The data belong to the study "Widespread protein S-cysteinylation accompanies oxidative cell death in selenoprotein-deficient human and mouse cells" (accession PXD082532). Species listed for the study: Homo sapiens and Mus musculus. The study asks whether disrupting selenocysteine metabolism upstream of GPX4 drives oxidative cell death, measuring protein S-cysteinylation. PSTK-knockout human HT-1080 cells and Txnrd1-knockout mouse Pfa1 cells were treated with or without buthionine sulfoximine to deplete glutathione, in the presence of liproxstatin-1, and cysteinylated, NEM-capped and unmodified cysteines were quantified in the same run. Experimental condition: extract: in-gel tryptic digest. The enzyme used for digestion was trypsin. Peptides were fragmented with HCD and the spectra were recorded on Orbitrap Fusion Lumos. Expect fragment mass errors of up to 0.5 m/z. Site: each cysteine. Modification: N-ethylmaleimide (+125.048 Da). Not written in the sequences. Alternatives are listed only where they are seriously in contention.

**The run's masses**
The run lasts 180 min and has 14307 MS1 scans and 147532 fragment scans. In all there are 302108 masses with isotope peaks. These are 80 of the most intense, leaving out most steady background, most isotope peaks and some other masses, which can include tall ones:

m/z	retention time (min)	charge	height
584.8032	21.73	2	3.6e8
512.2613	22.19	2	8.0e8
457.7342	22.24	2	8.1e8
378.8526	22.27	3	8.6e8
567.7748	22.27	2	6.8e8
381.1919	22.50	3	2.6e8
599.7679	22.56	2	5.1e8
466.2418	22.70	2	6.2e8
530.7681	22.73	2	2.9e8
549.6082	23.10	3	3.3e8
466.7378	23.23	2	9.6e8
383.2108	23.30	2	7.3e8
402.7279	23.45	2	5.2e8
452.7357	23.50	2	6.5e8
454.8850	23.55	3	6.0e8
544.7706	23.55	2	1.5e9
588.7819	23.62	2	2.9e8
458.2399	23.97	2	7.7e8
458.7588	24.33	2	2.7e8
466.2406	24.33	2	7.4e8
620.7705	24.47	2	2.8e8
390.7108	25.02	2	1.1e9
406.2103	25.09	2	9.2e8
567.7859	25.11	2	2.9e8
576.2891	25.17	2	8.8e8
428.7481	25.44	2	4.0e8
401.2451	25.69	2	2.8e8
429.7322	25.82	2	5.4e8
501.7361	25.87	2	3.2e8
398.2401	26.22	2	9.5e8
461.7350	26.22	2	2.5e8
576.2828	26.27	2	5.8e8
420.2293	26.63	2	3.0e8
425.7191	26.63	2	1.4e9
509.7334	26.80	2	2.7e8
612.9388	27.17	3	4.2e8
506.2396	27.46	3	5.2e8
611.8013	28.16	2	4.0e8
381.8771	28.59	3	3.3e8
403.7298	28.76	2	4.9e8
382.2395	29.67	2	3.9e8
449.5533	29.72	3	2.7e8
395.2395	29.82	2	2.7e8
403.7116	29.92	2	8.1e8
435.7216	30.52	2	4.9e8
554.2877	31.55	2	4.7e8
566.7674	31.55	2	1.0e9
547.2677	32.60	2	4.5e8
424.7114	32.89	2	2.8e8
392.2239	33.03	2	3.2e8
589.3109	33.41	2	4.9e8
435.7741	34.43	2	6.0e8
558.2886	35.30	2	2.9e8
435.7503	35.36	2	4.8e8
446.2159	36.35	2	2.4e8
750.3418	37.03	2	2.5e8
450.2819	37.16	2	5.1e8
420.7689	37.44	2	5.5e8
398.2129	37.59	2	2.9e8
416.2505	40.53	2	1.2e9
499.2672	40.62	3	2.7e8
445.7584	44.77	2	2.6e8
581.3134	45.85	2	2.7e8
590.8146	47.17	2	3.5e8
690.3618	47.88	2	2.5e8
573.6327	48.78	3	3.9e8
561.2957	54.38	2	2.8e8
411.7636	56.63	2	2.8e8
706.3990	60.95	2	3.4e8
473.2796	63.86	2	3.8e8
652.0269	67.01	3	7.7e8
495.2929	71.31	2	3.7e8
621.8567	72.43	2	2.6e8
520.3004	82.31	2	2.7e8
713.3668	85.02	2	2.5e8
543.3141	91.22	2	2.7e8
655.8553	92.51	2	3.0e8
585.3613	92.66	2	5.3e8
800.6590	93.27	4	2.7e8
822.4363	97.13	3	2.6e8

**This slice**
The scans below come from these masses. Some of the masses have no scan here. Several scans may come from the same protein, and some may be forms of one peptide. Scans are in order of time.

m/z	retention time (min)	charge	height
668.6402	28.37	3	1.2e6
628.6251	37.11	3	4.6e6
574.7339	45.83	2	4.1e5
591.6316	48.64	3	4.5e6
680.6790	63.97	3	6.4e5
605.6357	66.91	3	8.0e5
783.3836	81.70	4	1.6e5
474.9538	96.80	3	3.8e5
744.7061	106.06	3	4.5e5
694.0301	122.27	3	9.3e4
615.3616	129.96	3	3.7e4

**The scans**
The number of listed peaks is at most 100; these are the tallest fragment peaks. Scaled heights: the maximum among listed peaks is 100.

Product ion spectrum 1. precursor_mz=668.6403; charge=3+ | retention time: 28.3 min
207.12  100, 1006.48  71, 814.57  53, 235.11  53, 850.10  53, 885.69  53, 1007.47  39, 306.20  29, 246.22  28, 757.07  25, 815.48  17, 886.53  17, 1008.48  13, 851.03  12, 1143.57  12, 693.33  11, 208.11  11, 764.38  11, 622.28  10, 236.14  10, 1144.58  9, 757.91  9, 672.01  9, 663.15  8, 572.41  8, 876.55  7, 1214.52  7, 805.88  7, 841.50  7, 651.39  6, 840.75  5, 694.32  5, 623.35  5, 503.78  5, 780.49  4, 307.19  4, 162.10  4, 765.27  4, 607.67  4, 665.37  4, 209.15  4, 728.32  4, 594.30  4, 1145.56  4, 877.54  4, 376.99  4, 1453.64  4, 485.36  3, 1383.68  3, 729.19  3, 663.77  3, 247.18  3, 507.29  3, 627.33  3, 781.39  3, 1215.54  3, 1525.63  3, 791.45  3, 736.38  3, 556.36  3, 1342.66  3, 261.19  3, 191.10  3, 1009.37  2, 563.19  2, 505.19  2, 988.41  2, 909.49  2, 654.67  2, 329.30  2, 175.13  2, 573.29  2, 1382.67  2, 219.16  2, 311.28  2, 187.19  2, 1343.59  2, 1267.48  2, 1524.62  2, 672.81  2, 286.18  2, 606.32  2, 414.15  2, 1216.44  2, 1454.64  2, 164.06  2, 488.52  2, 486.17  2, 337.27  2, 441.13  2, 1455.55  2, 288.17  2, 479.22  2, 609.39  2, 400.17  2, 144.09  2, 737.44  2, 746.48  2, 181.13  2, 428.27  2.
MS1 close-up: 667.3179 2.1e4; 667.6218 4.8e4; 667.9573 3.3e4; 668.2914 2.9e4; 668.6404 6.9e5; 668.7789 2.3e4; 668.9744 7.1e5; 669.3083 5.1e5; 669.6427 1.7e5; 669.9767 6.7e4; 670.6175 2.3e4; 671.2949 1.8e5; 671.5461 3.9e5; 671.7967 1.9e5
Labelled peaks: y1 +R at 175.13, y2 +A at 246.22, y6 at 606.32, y7 +S at 693.33, y8 +S at 780.49, y9 +E at 909.49, y10 +P at 1006.48, y10^2 at 503.78, y11 +H at 1143.57, y11^2 at 572.41, y12 +A at 1214.52, y13 +Q at 1342.66, y13^2 at 672.01, y14^2 +I at 728.32, y15^2 +G at 757.07, y16^2 +N[Deamidated] at 814.57, y17^2 +A at 850.10, y18^2 +A at 885.69, b2 +SF at 235.11, b3 +A at 306.20, a2 at 207.12, y7 iso1 at 694.32, y10 iso1 at 1007.47, y11 iso1 at 1144.58, y12 iso1 at 1215.54, y13 iso1 at 1343.59
Leading candidate: SFAAN[Deamidated]GIQAHPESSTGSDAR 90%

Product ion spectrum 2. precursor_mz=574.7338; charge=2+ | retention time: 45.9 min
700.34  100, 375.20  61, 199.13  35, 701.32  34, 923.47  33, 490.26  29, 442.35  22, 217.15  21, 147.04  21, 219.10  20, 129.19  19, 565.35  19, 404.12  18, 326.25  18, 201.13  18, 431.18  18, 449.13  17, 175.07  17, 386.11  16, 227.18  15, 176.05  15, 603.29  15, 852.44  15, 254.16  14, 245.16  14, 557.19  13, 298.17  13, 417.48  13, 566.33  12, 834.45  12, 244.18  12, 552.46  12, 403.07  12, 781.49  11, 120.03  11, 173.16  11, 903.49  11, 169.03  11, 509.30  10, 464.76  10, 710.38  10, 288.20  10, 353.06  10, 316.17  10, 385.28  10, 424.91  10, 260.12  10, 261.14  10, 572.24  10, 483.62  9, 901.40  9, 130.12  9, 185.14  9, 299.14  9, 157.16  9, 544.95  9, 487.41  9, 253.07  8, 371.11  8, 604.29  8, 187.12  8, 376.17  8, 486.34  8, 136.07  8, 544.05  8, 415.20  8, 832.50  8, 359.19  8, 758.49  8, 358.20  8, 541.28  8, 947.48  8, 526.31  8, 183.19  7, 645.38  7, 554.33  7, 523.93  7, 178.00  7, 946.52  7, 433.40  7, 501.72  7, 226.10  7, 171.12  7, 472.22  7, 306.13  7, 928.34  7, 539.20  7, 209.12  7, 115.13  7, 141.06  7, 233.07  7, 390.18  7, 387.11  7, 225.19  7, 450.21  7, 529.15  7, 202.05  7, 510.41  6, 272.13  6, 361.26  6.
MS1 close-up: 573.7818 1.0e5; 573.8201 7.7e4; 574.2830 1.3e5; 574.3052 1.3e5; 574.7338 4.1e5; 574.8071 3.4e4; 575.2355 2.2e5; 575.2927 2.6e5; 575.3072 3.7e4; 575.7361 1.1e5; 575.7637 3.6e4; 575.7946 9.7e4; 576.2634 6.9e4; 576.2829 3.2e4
Labelled peaks: nothing assigned
Leading candidate: unidentified

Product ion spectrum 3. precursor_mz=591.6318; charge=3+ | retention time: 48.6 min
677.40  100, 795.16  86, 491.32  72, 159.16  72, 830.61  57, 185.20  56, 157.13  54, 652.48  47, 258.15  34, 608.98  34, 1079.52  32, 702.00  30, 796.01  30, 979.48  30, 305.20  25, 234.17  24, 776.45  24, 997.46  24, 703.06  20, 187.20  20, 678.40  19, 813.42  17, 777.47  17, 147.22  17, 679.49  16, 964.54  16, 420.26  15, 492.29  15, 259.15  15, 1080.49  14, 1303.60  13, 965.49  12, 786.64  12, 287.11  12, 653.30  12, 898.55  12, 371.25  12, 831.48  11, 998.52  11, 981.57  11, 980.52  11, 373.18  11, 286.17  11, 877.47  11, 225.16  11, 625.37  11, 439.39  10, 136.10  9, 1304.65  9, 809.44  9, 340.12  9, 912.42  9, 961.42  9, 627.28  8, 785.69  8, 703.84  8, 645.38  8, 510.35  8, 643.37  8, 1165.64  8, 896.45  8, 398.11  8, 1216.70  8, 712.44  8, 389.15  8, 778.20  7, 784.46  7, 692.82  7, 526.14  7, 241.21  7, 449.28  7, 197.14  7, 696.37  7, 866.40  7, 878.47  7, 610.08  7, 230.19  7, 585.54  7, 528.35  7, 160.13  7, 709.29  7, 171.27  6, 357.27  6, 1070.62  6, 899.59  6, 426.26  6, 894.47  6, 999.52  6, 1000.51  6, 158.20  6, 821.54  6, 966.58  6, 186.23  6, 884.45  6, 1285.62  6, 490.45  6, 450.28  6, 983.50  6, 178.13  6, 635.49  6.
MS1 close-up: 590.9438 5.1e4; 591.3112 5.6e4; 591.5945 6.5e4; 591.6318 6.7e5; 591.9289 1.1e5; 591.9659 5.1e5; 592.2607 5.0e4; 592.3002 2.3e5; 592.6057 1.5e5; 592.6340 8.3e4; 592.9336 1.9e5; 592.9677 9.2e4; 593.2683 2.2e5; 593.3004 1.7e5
Labelled peaks: y1 +K at 147.22, y2 +S at 234.17, y3 +A at 305.20, y4 +D at 420.26, y5 +A at 491.32, y7 +SV at 677.40, y8 +V at 776.45, y9 +T at 877.47, y9^2 at 439.39, y10 +S at 964.54, y11 +D at 1079.52, y12 +H at 1216.70, y12^2 at 608.98, y13 +S at 1303.60, y13^2 at 652.48, y14^2 +V at 702.00, y15^2 +W at 795.16, y16^2 +A at 830.61, b2 +LA at 185.20, b3 +W at 371.25, b7 at 809.44, b8 +S at 896.45, b9 +T at 997.46, y13-H2O at 1285.62, y13-H2O^2 at 643.37, y14-H2O^2 at 692.82, b9-H2O at 979.48, b11-H2O at 1165.64, a2 at 157.13, imm(W) at 159.16, y5 iso1 at 492.29, y7 iso1 at 678.40, y10 iso1 at 965.49, b9-H2O iso1 at 980.52, b9 iso1 at 998.52, y11 iso1 at 1080.49, y13 iso1 at 1304.65
Leading candidate: LAWVSHDSTVSVADASK 99%

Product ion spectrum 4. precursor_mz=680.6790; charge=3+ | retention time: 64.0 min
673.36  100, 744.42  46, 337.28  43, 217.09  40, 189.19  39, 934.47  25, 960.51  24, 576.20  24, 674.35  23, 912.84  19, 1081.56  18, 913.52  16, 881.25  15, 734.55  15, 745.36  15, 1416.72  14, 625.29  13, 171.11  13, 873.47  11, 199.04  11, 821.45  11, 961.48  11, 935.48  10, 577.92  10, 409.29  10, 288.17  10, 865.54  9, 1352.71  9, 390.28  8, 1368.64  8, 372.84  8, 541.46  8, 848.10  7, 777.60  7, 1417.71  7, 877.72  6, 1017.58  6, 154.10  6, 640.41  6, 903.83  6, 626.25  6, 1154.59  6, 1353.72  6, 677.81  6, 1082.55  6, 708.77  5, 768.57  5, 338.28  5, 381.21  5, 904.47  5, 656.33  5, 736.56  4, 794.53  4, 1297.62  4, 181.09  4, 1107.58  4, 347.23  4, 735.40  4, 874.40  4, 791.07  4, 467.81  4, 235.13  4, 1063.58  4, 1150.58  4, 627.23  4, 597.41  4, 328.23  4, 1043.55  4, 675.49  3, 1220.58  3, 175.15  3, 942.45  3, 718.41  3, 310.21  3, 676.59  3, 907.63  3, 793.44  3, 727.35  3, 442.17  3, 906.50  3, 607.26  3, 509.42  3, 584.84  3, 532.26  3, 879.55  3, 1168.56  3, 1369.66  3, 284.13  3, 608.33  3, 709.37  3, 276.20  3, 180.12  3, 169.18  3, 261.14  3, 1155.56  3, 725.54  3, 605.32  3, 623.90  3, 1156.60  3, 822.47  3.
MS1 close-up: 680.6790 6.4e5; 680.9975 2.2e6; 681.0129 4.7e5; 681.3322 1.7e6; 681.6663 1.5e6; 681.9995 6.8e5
Labelled peaks: y3 +SLK at 347.23, y5^2 +VE at 288.17, y9 at 1017.58, y9^2 at 509.42, y10 +H at 1154.59, y10^2 at 577.92, y12^2 +TV at 677.81, y13^2 +L at 734.55, y14^2 +I at 791.07, y16^2 +EN at 912.84, b2 +[Acetyl]-SS at 217.09, b2-H2O at 199.04, b4-H2O at 442.17, a2 at 189.19, y10 iso1 at 1155.56
Leading candidate: [Acetyl]-SSENILTVHEQANVESLK 85%; else none of these 15%

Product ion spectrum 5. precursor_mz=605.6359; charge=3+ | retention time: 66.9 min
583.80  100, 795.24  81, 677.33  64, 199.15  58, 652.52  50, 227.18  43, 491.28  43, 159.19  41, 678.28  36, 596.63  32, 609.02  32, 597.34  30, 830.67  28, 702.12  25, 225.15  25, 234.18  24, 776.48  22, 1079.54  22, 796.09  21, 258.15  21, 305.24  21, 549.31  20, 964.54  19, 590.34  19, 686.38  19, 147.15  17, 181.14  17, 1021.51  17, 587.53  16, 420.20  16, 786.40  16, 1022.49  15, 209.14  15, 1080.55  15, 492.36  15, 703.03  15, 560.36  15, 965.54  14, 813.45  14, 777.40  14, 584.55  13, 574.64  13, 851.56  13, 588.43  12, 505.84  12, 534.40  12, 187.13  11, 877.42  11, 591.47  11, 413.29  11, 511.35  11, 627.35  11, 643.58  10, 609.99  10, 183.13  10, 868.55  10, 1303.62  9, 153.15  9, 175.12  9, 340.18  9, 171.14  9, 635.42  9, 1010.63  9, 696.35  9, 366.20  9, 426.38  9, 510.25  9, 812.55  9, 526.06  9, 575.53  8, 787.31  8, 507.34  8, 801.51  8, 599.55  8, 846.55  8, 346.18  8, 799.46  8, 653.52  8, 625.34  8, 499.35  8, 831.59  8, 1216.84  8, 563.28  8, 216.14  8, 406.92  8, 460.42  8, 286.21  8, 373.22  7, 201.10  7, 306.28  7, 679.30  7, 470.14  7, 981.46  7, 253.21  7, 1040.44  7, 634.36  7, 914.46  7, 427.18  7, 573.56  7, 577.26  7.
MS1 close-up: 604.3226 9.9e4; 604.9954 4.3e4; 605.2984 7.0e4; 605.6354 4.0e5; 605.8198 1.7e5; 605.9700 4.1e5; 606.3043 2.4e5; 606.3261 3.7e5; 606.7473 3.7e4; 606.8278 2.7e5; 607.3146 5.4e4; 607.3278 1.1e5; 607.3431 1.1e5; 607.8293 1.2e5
Relative to scan 3, this peptide measures about 42.01 Da heavier. Shared peaks include scan 3's y10, y11, y12^2, y13, y13^2, y14^2, y15^2 and y16^2. Shifted by that mass: that scan's b2 to 227.18, b3 to 413.29, b7 to 851.56.
Labelled peaks: y1 +K at 147.15, y2 +S at 234.18, y3 +A at 305.24, y3^2 at 153.15, y4 +D at 420.20, y5 +A at 491.28, y6 +V at 590.34, y7 +S at 677.33, y8 +V at 776.48, y9 +T at 877.42, y10 +S at 964.54, y11 +D at 1079.54, y12^2 +H at 609.02, y13 +S at 1303.62, y13^2 at 652.52, y14^2 +V at 702.12, y15^2 +W at 795.24, y16^2 +A at 830.67, b2 +[Acetyl]-LA at 227.18, b3 +W at 413.29, b7 at 851.56, b7^2 at 426.38, y2-H2O at 216.14, b2-H2O at 209.14, b9-H2O at 1021.51, b9-H2O^2 at 511.35, a2 at 199.15, imm(W) at 159.19, y5 iso1 at 492.36, y7 iso1 at 678.28, y8 iso1 at 777.40, y10 iso1 at 965.54, y11 iso1 at 1080.55
Leading candidate: [Acetyl]-LAWVSHDSTVSVADASK 80%; else none of these 20%

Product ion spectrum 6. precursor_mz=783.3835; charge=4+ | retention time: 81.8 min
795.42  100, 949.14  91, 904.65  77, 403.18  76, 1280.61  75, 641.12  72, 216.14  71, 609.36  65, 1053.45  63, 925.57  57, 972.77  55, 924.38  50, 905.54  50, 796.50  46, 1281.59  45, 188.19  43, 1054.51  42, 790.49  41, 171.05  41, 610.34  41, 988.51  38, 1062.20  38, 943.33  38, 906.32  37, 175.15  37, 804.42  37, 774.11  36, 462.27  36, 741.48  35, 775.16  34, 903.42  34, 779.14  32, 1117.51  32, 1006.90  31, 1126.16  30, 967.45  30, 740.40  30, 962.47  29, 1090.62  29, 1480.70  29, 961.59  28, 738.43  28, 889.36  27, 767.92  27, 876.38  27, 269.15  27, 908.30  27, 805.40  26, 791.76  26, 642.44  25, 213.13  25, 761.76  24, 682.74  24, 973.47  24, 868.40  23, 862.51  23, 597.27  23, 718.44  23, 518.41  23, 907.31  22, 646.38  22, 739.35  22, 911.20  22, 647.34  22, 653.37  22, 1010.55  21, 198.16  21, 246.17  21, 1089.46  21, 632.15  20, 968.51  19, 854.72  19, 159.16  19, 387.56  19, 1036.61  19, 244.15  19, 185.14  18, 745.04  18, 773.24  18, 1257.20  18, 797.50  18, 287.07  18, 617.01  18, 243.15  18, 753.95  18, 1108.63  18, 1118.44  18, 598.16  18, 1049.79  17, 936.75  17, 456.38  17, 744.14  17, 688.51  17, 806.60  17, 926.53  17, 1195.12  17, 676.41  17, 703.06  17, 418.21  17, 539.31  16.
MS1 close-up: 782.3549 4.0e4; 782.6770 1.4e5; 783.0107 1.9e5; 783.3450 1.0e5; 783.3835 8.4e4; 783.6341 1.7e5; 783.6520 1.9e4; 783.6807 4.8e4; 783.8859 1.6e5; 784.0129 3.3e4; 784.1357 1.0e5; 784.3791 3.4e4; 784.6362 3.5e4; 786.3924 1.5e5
Labelled peaks: y1 +R at 175.15, y2 +C at 403.18, y4 +QD at 646.38, y6 +DK at 889.36, y7 +V at 988.51, y8 +E at 1117.51, y9 +Y at 1280.61, y11 +SI at 1480.70, y12^2 +V at 790.49, y13^2 +Q at 854.72, y15^2 +IT at 961.59, y17^2 +NS at 1062.20, y18^2 +Q at 1126.16, y21^3 +TLH at 868.40, y23^3 +LE at 949.14, y24^3 +A at 972.77, b2 +NT at 216.14, b3 +A at 287.07, b2-H2O at 198.16, b3-H2O at 269.15, b8-H2O at 862.51, a2 at 188.19, p-H2O^4 at 779.14, y8 iso1 at 1118.44, y9 iso1 at 1281.59
Leading candidate: NTALETLHQNSITQVSIYEVDKQDCR 99%

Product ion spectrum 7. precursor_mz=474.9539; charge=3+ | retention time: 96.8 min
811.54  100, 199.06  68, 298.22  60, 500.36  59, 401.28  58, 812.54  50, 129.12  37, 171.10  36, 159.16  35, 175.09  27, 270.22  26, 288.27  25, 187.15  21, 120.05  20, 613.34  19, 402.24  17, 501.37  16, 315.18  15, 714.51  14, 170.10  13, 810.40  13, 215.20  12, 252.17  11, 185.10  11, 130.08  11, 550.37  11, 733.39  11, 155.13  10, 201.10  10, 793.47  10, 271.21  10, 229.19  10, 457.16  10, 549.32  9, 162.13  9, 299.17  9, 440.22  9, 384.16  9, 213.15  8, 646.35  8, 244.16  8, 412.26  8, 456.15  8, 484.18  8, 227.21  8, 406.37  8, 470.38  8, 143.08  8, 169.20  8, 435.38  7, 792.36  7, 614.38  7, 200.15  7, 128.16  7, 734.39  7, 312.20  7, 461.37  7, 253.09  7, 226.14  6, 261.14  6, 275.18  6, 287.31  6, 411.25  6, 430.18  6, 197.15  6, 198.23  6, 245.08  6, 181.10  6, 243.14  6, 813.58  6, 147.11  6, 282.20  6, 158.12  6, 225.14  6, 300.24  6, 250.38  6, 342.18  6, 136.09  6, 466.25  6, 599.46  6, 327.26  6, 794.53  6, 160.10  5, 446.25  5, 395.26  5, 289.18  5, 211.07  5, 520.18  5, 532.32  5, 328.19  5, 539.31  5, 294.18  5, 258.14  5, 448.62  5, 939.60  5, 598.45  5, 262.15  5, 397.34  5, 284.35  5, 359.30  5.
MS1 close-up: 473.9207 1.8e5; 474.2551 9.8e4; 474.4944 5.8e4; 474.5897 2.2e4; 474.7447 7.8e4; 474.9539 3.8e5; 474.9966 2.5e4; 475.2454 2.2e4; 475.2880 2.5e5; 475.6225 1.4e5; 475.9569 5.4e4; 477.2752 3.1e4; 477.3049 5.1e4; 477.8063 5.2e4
Labelled peaks: y1 +R at 175.09, y2 +L at 288.27, y3 +I at 401.28, y3^2 at 201.10, y4 +V at 500.36, y5 +L at 613.34, y6 +T at 714.51, y7 +P at 811.54, y8 +K at 939.60, y8^2 at 470.38, b2 +[Delta:H(2)C(2)]-DG at 199.06, b3 +V at 298.22, b4 +W at 484.18, b7 +KPT at 810.40, y1-NH3 at 158.12, b2-H2O at 181.10, b4-H2O at 466.25, b7-H2O at 792.36, a2 at 171.10, y2-H2O or a3 at 270.22, imm(W) at 159.16, y3 iso1 at 402.24, y4 iso1 at 501.37, y5 iso1 at 614.38, y7 iso1 at 812.54
Leading candidate: [Delta:H(2)C(2)]-DGVWKPTLVILR 85%; else none of these 15%

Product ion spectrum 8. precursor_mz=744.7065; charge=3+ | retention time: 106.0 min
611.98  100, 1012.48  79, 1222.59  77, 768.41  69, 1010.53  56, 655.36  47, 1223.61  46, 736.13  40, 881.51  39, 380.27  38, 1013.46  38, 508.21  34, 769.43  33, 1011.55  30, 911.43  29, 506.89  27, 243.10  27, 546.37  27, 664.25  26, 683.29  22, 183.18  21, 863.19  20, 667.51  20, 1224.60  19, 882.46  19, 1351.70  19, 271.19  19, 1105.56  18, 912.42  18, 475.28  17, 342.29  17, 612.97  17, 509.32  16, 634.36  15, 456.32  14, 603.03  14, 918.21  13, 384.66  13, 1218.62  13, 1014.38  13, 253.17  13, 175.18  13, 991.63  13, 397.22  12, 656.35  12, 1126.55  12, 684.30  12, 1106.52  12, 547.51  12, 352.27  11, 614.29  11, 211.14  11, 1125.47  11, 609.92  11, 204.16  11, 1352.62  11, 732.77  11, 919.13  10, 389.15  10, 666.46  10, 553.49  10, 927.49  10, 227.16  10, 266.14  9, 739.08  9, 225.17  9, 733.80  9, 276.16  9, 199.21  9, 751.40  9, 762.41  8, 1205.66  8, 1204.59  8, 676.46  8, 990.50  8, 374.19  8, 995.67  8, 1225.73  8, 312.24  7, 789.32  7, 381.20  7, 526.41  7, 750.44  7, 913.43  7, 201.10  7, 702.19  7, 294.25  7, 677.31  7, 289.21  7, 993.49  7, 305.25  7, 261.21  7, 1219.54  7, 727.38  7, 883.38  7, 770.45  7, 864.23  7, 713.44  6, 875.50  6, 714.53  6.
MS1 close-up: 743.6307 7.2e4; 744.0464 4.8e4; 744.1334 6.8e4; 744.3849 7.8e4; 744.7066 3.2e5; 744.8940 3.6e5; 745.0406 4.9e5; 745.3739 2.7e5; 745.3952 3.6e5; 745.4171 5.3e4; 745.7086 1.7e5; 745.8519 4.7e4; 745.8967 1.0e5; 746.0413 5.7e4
Labelled peaks: y1 +R at 175.18, y2 +N at 289.21, y3 +W at 475.28, y4 +A at 546.37, y5 +H at 683.29, y5^2 at 342.29, y6 +C at 911.43, y6^2 at 456.32, y7 +T at 1012.48, y7^2 at 506.89, y8 +I at 1125.47, y9 +P at 1222.59, y9^2 at 611.98, y10 +E at 1351.70, y10^2 at 676.46, y11^2 +L at 732.77, y12^2 +L at 789.32, y13^2 +F at 863.19, y15^2 +HQ at 995.67, b2 +[Acetyl]-SL at 243.10, b3 +H at 380.27, b4 +Q at 508.21, b5 +F at 655.36, b6 +L at 768.41, b6^2 at 384.66, b7 +L at 881.51, b8 +E at 1010.53, y2-H2O at 271.19, y9-H2O at 1204.59, y10-H2O^2 at 667.51, b2-H2O at 225.17, b6-H2O at 750.44, b6-NH3 at 751.40, b8-NH3 at 993.49, a3 at 352.27, b3 iso1 at 381.20, b4 iso1 at 509.32, y4 iso1 at 547.51, b5 iso1 at 656.35, y5 iso1 at 684.30, b6 iso1 at 769.43, b7 iso1 at 882.46, y6 iso1 at 912.42, b8 iso1 at 1011.55, y7 iso1 at 1013.46, y9 iso1 at 1223.61, y10 iso1 at 1352.62
Leading candidate: [Acetyl]-SLHQFLLEPITCHAWNR 99%

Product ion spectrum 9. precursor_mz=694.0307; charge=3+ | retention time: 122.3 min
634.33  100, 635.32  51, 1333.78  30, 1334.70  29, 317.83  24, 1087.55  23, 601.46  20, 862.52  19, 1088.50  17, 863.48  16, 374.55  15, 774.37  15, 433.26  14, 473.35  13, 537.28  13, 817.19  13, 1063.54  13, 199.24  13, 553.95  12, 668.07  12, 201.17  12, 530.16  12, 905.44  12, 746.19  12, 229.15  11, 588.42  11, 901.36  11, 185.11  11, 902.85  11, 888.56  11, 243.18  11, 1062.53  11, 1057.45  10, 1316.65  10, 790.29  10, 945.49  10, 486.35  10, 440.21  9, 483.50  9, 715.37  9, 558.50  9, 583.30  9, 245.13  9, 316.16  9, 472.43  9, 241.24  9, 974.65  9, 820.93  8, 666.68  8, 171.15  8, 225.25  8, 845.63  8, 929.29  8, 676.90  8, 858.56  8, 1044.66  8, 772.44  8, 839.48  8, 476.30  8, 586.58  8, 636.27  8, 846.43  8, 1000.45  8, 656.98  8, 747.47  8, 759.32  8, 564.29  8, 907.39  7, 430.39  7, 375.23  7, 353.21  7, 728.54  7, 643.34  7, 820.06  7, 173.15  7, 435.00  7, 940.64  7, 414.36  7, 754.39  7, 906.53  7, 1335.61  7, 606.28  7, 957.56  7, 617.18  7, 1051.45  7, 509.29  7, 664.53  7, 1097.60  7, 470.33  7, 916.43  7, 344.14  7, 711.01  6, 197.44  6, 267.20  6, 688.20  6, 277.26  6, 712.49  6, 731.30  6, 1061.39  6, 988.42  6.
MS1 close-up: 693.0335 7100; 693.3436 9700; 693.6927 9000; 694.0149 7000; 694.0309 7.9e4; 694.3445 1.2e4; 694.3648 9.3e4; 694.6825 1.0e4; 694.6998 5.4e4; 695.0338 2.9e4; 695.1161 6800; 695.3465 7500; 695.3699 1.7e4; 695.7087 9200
Labelled peaks: y4 at 537.28, y5 +P at 634.33, y5^2 at 317.83, y6 +I at 747.47, y7 +D at 862.52, y9 +SL at 1062.53, y10^2 +L at 588.42, b1 +[Acetyl]-K at 171.15, b4 +FDP at 530.16, b6 +FL at 790.29, b7 +D at 905.44, b11 at 1333.78, y8-H2O at 957.56, b9-H2O at 1087.55, b3 or y3-NH3 at 433.26, p-H2O^3 at 688.20, y5 iso1 at 635.32, b7 iso1 at 906.53, b9-H2O iso1 at 1088.50, b11 iso1 at 1334.70
Leading candidate: [Acetyl]-KFDPFLDLSLDIPSQFR 45%; else K[Acetyl]FDPFLDLSLDIPSQFR 10%; else none of these 45%
These differ only in where the modification sits.

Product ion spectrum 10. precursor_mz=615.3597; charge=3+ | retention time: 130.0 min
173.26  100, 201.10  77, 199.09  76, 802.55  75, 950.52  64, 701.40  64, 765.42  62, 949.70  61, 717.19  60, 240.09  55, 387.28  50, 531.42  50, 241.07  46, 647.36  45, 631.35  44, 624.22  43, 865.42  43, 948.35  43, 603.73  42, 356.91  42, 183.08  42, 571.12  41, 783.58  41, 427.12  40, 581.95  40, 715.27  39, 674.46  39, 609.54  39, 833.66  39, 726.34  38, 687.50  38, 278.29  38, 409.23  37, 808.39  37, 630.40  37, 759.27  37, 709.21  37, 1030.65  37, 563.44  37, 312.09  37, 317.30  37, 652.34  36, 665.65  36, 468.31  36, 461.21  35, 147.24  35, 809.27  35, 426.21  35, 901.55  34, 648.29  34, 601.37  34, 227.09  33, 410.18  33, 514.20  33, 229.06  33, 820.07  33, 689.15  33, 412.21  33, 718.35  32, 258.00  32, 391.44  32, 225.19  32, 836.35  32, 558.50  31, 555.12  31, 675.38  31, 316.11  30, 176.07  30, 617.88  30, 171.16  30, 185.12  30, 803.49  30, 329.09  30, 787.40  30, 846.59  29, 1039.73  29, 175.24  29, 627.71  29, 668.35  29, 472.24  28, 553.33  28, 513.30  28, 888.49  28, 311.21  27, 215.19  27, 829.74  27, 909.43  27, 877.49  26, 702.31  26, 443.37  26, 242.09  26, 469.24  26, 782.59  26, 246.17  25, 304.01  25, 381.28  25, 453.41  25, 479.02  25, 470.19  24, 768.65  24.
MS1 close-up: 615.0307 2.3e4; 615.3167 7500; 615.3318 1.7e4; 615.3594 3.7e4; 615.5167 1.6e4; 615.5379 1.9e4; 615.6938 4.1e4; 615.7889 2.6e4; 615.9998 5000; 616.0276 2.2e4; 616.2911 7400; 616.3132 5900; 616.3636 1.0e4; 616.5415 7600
Labelled peaks: y1 +K at 147.24, y5 at 531.42, y6 +V at 630.40, y7 +A at 701.40, y8 +T at 802.55, y9 +F at 949.70, y14^2 at 759.27, b4 at 427.12, b6 +QL at 668.35, b7 +N at 782.59, b3-NH3 at 311.21, b8-H2O at 877.49, p-H2O^3 at 609.54, y7 iso1 at 702.31, y8 iso1 at 803.49
Leading candidate: QQAVQLNIFTAVLSALK 99%

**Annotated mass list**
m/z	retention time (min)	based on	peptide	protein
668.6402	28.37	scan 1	SFAAN[Deamidated]GIQAHPESSTGSDAR	DNTTIP2
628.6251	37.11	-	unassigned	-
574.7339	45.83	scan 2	unassigned	-
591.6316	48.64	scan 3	LAWVSHDSTVSVADASK	ARPC1A
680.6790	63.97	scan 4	[Acetyl]-SSENILTVHEQANVESLK	DNTTIP2
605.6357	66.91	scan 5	[Acetyl]-LAWVSHDSTVSVADASK (uncertain)	ARPC1A, if the peptide is right
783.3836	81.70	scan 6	NTALETLHQNSITQVSIYEVDKQDCR	ARPC1A
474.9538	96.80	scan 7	[Delta:H(2)C(2)]-DGVWKPTLVILR	ARPC1A
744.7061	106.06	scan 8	[Acetyl]-SLHQFLLEPITCHAWNR	ARPC1A
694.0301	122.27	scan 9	[Acetyl]-KFDPFLDLSLDIPSQFR (only a guess)	USP3, if the peptide is right
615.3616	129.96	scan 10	QQAVQLNIFTAVLSALK	HEATR5B

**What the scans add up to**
- Scans 1 and 4: 2 peptides of Deoxynucleotidyltransferase terminal-interacting protein 2 (DNTTIP2, Q5QJE6, Homo sapiens). These scans cover residues 25-44 and 273-290 of its 756 residues.
- Scans 3, 6, 7 and 8: 4 peptides of Actin-related protein 2/3 complex subunit 1A (ARPC1A, Q92747, Homo sapiens). These scans cover residues 2-18, 83-94, 219-235 and 316-341 of its 370 residues. Scan 5 may belong here too.